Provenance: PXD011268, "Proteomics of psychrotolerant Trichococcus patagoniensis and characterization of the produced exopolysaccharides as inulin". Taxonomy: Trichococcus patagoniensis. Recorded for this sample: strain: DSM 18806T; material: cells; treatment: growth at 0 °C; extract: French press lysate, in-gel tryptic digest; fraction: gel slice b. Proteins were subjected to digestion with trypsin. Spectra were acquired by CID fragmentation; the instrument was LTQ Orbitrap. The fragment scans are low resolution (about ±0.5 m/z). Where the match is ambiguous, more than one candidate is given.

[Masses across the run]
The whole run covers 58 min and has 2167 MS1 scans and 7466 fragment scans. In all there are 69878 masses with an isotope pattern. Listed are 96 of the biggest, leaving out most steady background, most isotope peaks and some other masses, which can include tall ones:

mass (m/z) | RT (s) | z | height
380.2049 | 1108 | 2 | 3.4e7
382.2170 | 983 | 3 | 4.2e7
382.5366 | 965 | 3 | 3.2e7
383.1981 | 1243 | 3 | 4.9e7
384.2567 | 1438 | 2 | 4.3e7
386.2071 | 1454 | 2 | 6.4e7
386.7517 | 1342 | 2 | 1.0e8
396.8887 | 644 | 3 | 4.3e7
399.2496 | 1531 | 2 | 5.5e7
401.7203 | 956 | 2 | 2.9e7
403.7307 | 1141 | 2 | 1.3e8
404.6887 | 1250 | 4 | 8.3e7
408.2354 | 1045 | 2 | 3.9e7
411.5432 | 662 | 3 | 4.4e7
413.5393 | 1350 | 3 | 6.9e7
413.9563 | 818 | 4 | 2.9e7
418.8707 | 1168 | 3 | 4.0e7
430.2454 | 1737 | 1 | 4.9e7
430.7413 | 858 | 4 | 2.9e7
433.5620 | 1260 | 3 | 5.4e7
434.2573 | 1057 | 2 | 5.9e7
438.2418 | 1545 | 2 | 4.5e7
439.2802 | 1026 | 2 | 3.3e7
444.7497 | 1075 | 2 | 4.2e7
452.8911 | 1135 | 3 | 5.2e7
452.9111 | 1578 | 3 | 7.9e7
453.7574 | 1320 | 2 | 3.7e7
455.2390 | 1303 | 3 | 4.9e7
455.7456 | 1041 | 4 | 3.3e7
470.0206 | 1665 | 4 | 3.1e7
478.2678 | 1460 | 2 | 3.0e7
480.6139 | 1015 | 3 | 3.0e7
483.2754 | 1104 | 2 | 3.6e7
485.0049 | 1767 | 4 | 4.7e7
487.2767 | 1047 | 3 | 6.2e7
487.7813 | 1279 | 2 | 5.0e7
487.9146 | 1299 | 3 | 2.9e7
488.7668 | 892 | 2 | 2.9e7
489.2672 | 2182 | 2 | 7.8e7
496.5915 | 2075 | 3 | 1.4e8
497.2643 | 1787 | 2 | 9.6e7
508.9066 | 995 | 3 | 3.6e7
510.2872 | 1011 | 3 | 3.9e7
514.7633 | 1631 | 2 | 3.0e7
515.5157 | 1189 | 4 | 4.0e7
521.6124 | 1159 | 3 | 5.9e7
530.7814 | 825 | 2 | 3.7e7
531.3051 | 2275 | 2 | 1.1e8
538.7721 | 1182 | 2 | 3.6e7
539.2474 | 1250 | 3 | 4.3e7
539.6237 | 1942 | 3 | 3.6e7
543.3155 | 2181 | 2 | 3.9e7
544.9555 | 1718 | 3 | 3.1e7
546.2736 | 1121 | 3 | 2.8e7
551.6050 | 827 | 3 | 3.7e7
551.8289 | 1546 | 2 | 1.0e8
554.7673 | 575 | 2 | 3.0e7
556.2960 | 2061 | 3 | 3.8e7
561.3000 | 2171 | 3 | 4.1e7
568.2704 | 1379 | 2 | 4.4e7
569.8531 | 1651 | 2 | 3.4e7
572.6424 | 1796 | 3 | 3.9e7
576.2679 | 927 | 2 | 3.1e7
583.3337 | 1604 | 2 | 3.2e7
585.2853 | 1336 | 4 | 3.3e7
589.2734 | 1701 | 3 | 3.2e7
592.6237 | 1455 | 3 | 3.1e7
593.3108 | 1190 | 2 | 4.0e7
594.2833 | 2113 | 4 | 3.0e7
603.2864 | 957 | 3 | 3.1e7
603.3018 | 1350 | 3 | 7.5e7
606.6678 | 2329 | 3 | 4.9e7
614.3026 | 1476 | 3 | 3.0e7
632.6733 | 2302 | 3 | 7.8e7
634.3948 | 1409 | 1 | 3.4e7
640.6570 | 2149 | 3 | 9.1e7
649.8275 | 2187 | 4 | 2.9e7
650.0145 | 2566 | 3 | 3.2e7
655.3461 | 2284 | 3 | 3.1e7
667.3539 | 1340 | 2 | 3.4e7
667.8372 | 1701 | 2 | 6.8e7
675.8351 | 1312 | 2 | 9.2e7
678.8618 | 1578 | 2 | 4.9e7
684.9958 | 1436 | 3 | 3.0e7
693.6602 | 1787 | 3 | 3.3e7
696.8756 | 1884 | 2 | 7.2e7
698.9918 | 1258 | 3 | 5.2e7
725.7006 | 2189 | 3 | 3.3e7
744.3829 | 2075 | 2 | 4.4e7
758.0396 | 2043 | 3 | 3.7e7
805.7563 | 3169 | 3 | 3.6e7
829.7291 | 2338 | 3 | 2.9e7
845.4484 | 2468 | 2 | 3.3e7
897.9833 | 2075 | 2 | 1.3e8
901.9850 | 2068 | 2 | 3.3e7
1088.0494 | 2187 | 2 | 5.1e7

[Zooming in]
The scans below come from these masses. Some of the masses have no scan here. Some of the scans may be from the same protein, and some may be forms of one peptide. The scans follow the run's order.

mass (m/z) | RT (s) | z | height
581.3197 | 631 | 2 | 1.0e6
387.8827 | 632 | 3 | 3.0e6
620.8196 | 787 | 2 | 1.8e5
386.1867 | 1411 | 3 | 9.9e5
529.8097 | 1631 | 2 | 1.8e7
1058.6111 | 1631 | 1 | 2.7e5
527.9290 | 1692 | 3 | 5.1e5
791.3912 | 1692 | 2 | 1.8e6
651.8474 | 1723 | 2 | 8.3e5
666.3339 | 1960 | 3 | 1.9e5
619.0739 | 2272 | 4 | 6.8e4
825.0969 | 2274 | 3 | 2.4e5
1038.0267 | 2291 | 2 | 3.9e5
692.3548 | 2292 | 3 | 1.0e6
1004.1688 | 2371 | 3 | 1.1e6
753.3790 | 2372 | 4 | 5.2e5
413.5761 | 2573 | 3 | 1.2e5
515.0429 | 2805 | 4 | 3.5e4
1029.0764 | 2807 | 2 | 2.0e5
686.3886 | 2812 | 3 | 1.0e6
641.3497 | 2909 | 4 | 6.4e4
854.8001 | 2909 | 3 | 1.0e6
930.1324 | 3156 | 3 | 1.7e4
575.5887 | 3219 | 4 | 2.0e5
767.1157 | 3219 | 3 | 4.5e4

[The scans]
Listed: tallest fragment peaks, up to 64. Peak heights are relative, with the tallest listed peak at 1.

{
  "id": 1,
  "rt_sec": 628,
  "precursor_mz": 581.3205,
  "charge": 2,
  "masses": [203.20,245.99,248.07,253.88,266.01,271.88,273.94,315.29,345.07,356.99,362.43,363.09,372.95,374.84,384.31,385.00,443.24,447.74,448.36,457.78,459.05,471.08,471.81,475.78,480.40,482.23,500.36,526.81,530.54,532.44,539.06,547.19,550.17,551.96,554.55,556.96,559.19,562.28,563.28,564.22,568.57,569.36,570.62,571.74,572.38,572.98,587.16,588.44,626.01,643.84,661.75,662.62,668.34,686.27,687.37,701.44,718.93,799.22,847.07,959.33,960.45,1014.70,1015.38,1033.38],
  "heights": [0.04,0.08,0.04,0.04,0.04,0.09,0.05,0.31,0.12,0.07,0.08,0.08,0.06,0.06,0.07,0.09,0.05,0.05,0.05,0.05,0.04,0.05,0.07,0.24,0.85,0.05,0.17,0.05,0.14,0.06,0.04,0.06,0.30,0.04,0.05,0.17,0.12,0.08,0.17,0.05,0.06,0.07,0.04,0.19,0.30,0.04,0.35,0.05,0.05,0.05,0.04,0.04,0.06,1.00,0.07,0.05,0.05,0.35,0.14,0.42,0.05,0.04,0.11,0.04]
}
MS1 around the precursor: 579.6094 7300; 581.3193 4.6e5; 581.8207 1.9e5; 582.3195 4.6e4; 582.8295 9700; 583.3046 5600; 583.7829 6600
Peak labels: y3 +PAK = 315.29, y4 +K = 443.24, y5 +G = 500.36, y6 +S = 587.16, y7 +V = 686.27, y8 +I = 799.22, y9 +C(cam) = 959.33, y9++ = 480.40, y10++ +T = 530.54, b3 +TTC(cam) = 363.09, b4 +I = 475.78, b8 = 847.07, b10 +PA = 1015.38, y7-H2O = 668.34, b3-H2O = 345.07, b5-H2O = 556.96, parent-H2O++ = 572.38, y7 isotope = 687.37, y9 isotope = 960.45
Assignment: TTC(cam)IVSGKPAK - 99%
Protein: Proline--tRNA ligase (proS, A0A2T5I971)

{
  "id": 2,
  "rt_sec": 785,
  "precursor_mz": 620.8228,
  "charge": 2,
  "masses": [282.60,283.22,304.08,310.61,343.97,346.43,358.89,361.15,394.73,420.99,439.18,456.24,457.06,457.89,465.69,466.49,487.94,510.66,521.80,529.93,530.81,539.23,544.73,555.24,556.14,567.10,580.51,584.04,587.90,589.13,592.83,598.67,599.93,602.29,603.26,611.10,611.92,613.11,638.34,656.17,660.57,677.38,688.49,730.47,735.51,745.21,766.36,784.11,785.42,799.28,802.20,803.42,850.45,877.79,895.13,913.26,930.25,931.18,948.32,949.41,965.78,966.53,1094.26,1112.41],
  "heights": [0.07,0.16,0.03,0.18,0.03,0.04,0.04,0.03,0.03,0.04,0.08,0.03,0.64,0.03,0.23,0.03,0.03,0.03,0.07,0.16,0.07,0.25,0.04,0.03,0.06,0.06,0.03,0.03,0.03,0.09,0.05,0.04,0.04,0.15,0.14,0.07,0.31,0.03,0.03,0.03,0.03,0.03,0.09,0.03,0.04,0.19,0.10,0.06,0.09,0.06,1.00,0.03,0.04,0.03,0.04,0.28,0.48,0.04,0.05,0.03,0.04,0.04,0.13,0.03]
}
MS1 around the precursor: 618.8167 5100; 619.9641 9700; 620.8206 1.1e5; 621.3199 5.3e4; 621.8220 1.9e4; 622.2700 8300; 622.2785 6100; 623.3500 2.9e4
Peak labels: y5 = 589.13, y6 +V = 688.49, y7 +G = 745.21, y8 +G = 802.20, y9 +Q = 930.25, y9++ = 465.69, y10++ +F = 539.23, b3 +YFQ = 439.18, b7 = 766.36, b8 +E = 895.13, b10 +AK = 1094.26, y9-NH3 = 913.26, b3-H2O = 420.99, b9-H2O = 948.32, y4-H2O or y9-H2O++ = 457.06, parent-H2O++ = 611.92, y9 isotope = 931.18, b9-H2O isotope = 949.41
Assignment: YFQGGVNEAKK - 99%
Protein: Inosine-5'-monophosphate dehydrogenase (guaB, A0A2T5IIF9)

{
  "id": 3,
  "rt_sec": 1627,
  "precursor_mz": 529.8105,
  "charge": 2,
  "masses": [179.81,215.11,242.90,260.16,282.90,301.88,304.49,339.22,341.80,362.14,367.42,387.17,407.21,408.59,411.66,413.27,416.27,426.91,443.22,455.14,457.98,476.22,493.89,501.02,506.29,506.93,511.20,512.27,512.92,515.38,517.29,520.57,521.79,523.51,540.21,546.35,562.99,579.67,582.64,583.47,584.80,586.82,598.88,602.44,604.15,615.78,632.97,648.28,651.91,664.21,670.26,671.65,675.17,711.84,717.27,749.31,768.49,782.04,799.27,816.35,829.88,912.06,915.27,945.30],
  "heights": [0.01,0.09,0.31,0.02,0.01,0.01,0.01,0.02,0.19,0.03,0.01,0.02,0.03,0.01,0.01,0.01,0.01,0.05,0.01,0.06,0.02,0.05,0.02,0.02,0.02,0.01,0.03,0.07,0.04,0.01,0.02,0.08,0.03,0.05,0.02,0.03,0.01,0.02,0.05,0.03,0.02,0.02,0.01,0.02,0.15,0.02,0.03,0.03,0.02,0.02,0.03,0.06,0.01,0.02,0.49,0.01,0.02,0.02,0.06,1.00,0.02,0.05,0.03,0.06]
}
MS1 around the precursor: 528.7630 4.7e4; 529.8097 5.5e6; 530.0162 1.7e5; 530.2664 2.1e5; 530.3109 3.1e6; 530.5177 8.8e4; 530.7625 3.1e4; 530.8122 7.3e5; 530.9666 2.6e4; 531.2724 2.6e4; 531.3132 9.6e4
Peak labels: y4 = 476.22, y5 +Q = 604.15, y6 +L = 717.27, y7 +V = 816.35, y8 +E = 945.30, b2 +LE = 242.90, b3 +V = 341.80, b4 +L = 455.14, b6 +QS = 670.26, a2 = 215.11, parent-H2O++ = 520.57
Assignment: LEVLQSELK - 99%
Protein: Proline--tRNA ligase (proS, A0A2T5I971)

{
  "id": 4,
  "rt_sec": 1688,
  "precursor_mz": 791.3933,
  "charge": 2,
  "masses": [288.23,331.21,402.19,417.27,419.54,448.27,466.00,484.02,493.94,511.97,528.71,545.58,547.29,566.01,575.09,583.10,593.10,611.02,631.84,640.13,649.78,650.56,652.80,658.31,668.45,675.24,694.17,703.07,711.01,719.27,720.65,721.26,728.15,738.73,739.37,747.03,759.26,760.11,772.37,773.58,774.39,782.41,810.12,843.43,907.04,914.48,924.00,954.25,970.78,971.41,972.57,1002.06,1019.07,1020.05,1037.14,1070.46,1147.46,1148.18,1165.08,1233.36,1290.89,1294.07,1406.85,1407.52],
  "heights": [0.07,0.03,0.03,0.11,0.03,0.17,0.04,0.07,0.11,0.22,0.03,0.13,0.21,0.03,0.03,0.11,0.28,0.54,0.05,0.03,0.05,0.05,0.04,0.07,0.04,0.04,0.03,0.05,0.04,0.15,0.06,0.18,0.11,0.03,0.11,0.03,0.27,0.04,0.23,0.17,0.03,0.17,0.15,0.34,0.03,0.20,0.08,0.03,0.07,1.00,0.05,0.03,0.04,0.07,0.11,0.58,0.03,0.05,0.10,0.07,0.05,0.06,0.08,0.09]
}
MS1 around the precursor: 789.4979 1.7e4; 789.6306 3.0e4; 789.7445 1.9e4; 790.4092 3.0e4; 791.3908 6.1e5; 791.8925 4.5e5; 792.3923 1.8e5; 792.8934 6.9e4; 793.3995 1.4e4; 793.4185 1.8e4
Peak labels: y2 +LR = 288.23, y3 +E = 417.27, y5 +LQ = 658.31, y6 +N = 772.37, y7 +A = 843.43, y8 +A = 914.48, y9 +G = 971.41, y10 +V = 1070.46, y13++ +M(ox)GY = 719.27, b5 = 511.97, b6 +V = 611.02, b8 +GA = 739.37, b9 +A = 810.12, b11 +NL = 1037.14, b14 +QEL = 1407.52, b5-H2O = 493.94, b6-H2O = 593.10, b8-H2O = 721.26, b12-H2O = 1147.46, a5 = 484.02, a6 = 583.10, parent-H2O++ = 782.41, y9 isotope = 972.57
Assignment: SGM(ox)GYVGAANLQELR - 99%
Protein: Inosine-5'-monophosphate dehydrogenase (guaB, A0A2T5IIF9)

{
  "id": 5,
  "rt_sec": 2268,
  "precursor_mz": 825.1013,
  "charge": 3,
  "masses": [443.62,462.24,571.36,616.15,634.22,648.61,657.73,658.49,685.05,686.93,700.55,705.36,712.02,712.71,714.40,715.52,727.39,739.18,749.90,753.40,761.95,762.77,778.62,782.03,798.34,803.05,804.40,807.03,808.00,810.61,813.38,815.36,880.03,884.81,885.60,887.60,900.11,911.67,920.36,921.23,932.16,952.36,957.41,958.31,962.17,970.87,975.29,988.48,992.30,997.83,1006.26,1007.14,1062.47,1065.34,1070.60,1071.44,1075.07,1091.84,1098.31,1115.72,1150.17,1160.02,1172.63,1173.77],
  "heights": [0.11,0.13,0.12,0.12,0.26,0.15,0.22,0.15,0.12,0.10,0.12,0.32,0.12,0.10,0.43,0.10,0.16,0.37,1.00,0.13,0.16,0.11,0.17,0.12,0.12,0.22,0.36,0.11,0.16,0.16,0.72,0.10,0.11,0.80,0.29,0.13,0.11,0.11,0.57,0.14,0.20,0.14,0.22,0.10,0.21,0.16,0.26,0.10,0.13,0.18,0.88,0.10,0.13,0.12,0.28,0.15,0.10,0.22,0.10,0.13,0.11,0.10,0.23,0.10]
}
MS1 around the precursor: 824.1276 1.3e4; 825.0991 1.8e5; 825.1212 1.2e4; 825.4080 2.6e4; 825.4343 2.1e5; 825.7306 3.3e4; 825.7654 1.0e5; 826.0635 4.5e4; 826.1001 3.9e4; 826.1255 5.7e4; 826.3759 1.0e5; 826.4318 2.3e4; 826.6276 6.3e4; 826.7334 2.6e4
Peak labels: y4 = 462.24, y6 +TA = 634.22, y7 +A = 705.36, y8 +V = 804.40, y10 +GN = 975.29, y22++ = 1172.63, b11++ = 657.73, b12++ +I = 714.40, b13++ +A = 749.90, b16++ +GNV = 884.81, b17++ +A = 920.36, b18++ +T = 970.87, b19++ +A = 1006.26, b22++ +EGT = 1150.17, y10-H2O = 957.41, b14++ or y16-H2O++ = 778.62, y10-H2O isotope = 958.31
Assignment: EIREQFPEATLIAGNVATAEGTR - 99%
Protein: Inosine-5'-monophosphate dehydrogenase (guaB, A0A2T5IIF9)

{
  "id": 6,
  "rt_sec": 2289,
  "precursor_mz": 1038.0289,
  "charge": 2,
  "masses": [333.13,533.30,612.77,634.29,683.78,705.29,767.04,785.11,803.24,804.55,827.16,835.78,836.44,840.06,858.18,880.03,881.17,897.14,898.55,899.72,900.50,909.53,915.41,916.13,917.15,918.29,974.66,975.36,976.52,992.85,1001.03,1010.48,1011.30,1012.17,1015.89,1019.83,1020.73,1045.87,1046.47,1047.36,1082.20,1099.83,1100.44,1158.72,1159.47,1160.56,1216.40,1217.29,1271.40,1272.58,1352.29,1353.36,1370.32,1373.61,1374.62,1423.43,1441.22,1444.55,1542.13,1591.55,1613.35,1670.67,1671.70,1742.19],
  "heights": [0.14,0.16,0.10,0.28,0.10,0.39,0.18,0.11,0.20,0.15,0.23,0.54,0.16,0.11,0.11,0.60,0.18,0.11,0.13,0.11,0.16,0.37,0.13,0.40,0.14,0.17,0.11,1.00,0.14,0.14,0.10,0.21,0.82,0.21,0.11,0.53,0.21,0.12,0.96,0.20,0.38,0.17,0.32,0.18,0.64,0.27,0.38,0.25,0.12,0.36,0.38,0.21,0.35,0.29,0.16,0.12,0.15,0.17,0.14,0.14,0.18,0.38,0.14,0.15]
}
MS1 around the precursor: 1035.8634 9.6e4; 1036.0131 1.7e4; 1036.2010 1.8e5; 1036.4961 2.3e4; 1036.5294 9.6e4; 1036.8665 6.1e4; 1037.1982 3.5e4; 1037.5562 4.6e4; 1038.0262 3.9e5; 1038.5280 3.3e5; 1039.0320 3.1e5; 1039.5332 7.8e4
Relative to scan 5, the neutral mass is about 398.24 Da lighter. Shared peaks include scan 5's y6, y7 and y10.
Peak labels: y3 +GTR = 333.13, y5 +AE = 533.30, y6 +T = 634.29, y7 +A = 705.29, y9 +NV = 918.29, y10 +G = 975.36, y11 +A = 1046.47, y12 +I = 1159.47, y13 +L = 1272.58, y14 +T = 1373.61, y15 +A = 1444.55, y17 +PE = 1670.67, y17++ = 835.78, y18++ +F = 909.53, b7 = 803.24, b10 +LIA = 1100.44, b12 +GN = 1271.40, b9-H2O = 1011.30, y10 isotope = 976.52, b9-H2O isotope = 1012.17, y11 isotope = 1047.36, y12 isotope = 1160.56, y14 isotope = 1374.62, y17 isotope = 1671.70
Assignment: EQFPEATLIAGNVATAEGTR - 99%
Protein: Inosine-5'-monophosphate dehydrogenase (guaB, A0A2T5IIF9)

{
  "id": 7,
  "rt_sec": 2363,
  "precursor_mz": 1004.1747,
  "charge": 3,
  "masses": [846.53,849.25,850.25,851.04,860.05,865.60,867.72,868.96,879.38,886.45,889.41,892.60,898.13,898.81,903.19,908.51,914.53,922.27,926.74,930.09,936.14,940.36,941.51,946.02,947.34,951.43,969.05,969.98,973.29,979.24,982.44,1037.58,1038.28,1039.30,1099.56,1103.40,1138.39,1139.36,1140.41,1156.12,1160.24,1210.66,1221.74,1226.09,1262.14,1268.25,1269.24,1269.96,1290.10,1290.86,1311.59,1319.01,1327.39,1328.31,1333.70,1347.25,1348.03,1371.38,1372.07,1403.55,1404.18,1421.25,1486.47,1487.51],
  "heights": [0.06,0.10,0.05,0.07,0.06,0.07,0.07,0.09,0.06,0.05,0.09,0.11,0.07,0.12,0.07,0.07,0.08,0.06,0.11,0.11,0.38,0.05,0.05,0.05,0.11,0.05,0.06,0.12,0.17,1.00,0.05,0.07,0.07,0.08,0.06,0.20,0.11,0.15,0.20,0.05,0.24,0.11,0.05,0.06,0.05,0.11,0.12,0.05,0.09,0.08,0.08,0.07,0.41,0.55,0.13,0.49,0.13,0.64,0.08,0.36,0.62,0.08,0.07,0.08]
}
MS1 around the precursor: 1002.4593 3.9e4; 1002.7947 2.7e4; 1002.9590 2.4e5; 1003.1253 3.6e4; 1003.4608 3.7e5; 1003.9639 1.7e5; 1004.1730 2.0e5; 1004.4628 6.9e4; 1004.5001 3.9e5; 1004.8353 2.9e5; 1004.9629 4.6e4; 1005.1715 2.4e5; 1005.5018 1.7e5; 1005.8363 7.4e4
Peak labels: y20++ = 1099.56, y21++ +L = 1156.12, y22++ +M = 1221.74, y24++ +PD = 1327.39, y25++ +S = 1371.38, b9 = 914.53, b17++ = 930.09, b20++ +M(ox)SI = 1103.40, b21++ +I = 1160.24, b22++ +T = 1210.66, b23++ +D = 1268.25, b24++ +S = 1311.59, b25++ +A = 1347.25, b25+++ = 898.81, b26++ +I = 1404.18, b26+++ = 936.14, y13-H2O = 1333.70
Assignment: GLVSPDMLTNDIQM(ox)KKAM(ox)SIITDSAIEG - 85%; else GLVSPDM(ox)LTNDIQMKKAM(ox)SIITDSAIEG - 5%
The peaks do not settle the modification site.
Protein: Trigger factor (tig, A0A2T5ILQ5)

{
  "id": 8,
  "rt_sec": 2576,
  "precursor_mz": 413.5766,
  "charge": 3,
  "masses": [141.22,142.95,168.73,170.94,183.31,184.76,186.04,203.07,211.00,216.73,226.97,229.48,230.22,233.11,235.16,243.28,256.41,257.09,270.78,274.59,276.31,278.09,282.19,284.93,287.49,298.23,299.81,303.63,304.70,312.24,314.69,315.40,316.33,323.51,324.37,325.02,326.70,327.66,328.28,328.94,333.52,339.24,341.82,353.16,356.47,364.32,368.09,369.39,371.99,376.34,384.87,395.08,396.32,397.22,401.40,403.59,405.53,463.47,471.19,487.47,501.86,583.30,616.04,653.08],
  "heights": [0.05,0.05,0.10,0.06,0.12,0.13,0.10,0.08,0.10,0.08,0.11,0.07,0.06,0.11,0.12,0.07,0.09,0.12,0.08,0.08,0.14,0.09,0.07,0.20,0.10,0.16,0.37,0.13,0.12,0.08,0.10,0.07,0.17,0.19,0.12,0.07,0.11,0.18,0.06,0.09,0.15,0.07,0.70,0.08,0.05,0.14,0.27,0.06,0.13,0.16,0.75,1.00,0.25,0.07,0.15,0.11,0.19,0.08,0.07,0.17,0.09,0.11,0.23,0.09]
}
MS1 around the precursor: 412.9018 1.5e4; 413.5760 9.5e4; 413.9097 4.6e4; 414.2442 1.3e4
Peak labels: none made
Assignment: none found

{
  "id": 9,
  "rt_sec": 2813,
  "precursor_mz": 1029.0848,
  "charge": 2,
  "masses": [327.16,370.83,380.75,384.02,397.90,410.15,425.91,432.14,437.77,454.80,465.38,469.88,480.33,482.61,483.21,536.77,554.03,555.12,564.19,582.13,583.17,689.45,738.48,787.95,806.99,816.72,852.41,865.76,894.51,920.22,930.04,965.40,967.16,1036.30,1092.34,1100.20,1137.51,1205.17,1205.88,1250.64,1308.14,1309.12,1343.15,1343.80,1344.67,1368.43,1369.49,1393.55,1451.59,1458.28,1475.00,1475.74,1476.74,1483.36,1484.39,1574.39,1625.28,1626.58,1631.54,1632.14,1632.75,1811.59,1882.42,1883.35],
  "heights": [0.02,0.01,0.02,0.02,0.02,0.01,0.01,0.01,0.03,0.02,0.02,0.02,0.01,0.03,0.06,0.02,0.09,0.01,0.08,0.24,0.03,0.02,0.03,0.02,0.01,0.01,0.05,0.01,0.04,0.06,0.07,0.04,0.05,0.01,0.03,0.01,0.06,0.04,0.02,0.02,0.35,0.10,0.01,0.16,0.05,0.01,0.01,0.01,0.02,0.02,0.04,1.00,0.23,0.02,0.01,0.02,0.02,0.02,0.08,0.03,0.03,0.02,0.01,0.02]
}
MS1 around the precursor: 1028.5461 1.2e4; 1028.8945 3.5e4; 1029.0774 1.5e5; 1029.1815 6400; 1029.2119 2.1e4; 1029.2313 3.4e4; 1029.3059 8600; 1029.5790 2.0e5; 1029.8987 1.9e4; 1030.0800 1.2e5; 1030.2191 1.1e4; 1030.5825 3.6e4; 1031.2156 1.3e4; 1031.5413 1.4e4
Peak labels: y8 = 852.41, y9 +I = 965.40, y11 +TA = 1137.51, y14 +PQI = 1475.74, y14++ = 738.48, y18++ = 894.51, y19++ +A = 930.04, b6 = 483.21, b7 +V = 582.13, b12 = 1092.34, b7-H2O = 564.19, a7 = 554.03, b7 isotope = 583.17, y14 isotope = 1476.74
Assignment: VVAGVGVPQITAIYDAASVAR - 99%
Protein: Inosine-5'-monophosphate dehydrogenase (guaB, A0A2T5IIF9)

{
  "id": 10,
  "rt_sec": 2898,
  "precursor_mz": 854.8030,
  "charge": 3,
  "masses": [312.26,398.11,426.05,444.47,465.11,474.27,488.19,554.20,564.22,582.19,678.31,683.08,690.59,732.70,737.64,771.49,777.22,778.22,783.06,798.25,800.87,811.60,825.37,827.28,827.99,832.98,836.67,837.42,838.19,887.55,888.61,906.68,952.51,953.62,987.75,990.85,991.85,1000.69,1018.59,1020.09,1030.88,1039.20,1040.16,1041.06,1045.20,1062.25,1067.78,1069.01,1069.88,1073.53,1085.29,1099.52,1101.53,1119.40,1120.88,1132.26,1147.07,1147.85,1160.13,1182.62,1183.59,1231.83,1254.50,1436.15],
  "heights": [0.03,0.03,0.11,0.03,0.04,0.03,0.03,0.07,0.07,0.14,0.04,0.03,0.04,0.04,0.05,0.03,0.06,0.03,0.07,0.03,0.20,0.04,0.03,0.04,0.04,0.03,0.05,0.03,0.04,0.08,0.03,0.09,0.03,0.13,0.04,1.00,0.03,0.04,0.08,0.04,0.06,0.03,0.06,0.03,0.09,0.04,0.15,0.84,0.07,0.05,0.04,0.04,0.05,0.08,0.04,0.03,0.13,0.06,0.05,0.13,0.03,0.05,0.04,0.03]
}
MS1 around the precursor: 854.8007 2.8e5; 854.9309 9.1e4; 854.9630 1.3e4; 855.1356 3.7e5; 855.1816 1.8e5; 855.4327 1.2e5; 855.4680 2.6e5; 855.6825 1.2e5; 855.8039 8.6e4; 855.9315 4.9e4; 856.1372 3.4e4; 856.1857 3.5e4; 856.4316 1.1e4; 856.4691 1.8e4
Compared with scan 9, this peptide measures about 505.23 Da heavier. Recurring here: scan 9's b7. Moved by the same mass, divided by the ion's charge: that scan's y14++ to 990.85 (y18++ here), y18++ to 1147.07 (y22++ here), y19++ to 1182.62 (y23++ here).
Peak labels: y14++ = 771.49, y18++ = 990.85, y20++ +GV = 1069.01, y22++ +GV = 1147.07, y23++ +A = 1182.62, b7 = 582.19, b19++ = 906.68, b21++ +AR = 1020.09, y7++ or b5 = 426.05
Assignment: VVAGVGVPQITAIYDAASVAREYGR - 90%
Protein: Inosine-5'-monophosphate dehydrogenase (guaB, A0A2T5IIF9)

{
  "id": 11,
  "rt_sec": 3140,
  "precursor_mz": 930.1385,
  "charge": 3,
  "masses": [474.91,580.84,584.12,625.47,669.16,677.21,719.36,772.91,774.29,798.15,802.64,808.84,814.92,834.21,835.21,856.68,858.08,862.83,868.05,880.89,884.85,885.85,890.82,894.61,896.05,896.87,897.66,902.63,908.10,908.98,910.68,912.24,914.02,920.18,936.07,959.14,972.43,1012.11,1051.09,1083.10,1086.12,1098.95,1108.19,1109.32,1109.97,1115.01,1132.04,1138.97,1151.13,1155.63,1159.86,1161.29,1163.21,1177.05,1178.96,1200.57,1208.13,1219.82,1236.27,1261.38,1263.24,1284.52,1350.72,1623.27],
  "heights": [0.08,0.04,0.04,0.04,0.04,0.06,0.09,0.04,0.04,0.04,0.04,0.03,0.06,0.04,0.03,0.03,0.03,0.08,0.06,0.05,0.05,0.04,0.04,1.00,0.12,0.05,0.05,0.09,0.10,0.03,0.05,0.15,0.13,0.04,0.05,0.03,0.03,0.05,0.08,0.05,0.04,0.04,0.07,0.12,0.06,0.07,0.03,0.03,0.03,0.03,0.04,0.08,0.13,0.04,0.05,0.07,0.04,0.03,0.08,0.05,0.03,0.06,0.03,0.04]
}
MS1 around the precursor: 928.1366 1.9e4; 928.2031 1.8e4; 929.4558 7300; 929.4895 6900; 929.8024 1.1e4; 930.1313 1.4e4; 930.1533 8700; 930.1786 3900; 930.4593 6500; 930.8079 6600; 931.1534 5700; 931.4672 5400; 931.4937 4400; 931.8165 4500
Peak labels: none made
Assignment: unassigned

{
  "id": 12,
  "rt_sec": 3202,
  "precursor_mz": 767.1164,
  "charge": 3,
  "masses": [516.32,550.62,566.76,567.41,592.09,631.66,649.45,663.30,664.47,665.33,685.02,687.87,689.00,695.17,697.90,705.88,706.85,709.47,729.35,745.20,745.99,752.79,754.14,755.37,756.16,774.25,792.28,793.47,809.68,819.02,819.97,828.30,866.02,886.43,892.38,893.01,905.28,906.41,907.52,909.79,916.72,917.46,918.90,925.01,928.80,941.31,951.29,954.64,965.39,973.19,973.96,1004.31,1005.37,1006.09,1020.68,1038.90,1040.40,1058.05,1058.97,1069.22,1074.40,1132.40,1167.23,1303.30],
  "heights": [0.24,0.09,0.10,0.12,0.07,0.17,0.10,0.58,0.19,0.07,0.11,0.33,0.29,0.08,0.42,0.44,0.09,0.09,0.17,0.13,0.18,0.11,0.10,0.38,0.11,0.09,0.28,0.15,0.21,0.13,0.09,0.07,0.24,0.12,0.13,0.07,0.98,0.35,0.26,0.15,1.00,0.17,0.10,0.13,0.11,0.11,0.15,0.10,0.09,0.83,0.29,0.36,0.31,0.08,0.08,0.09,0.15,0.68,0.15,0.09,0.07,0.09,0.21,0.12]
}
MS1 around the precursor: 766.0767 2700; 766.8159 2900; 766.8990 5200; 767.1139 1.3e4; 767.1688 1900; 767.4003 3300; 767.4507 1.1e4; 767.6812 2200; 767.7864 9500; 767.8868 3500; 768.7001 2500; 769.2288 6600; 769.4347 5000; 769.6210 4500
Peak labels: y5 = 516.32, y6 +F = 663.30, y7 +E = 792.28, y8 +I = 905.28, y9 +V = 1004.31, y10 +K = 1132.40, y10++ = 566.76, y11++ +E = 631.66, y12++ +I = 687.87, y15++ +IKD = 866.02, y16++ +T = 916.72, y17++ +I = 973.19, y19++ +GL = 1058.05, y19+++ = 705.88, b13++ = 697.90, b15++ +IE = 819.02, b16++ +F = 892.38, b17++ +P = 941.31, y7-H2O = 774.25, y13++ or b14-H2O++ = 745.20, y6 isotope = 664.47, y7 isotope = 793.47, y8 isotope = 906.41
Assignment: LAGLITIKDIEKVIEFPNSAK - 99%
Protein: Inosine-5'-monophosphate dehydrogenase (guaB, A0A2T5IIF9)

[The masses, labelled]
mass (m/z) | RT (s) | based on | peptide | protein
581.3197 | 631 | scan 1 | TTC(cam)IVSGKPAK | proS
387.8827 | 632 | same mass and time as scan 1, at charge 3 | TTC(cam)IVSGKPAK | proS
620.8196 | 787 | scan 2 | YFQGGVNEAKK | guaB
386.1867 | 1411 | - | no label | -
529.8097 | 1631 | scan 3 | LEVLQSELK | proS
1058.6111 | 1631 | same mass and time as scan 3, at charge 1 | LEVLQSELK | proS
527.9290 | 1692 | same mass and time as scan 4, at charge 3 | SGM(ox)GYVGAANLQELR | guaB
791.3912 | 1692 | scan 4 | SGM(ox)GYVGAANLQELR | guaB
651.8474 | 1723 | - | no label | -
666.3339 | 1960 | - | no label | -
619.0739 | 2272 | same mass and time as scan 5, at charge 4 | EIREQFPEATLIAGNVATAEGTR | guaB
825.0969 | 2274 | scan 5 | EIREQFPEATLIAGNVATAEGTR | guaB
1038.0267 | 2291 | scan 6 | EQFPEATLIAGNVATAEGTR | guaB
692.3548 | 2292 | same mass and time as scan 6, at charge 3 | EQFPEATLIAGNVATAEGTR | guaB
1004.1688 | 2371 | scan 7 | GLVSPDMLTNDIQM(ox)KKAM(ox)SIITDSAIEG (site uncertain) | tig
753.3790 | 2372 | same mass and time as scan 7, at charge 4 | GLVSPDMLTNDIQM(ox)KKAM(ox)SIITDSAIEG (site uncertain) | tig
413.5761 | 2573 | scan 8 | no label | -
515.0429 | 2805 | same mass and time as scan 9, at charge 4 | VVAGVGVPQITAIYDAASVAR | guaB
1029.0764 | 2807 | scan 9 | VVAGVGVPQITAIYDAASVAR | guaB
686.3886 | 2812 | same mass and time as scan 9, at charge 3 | VVAGVGVPQITAIYDAASVAR | guaB
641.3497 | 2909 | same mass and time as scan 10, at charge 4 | VVAGVGVPQITAIYDAASVAREYGR | guaB
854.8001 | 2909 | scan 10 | VVAGVGVPQITAIYDAASVAREYGR | guaB
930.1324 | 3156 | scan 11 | no label | -
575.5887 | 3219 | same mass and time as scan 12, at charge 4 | LAGLITIKDIEKVIEFPNSAK | guaB
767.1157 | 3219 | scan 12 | LAGLITIKDIEKVIEFPNSAK | guaB

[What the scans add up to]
- Scans 1 and 3: 2 peptides of Proline--tRNA ligase (proS, A0A2T5I971). These scans cover residues 303-311 and 460-470 of its 479 residues.
- Scans 2, 4, 5, 6, 9, 10 and 12: 7 peptides of Inosine-5'-monophosphate dehydrogenase (guaB, A0A2T5IIF9). These scans cover residues 197-217, 268-290, 314-338, 407-417 and 446-460 of its 494 residues.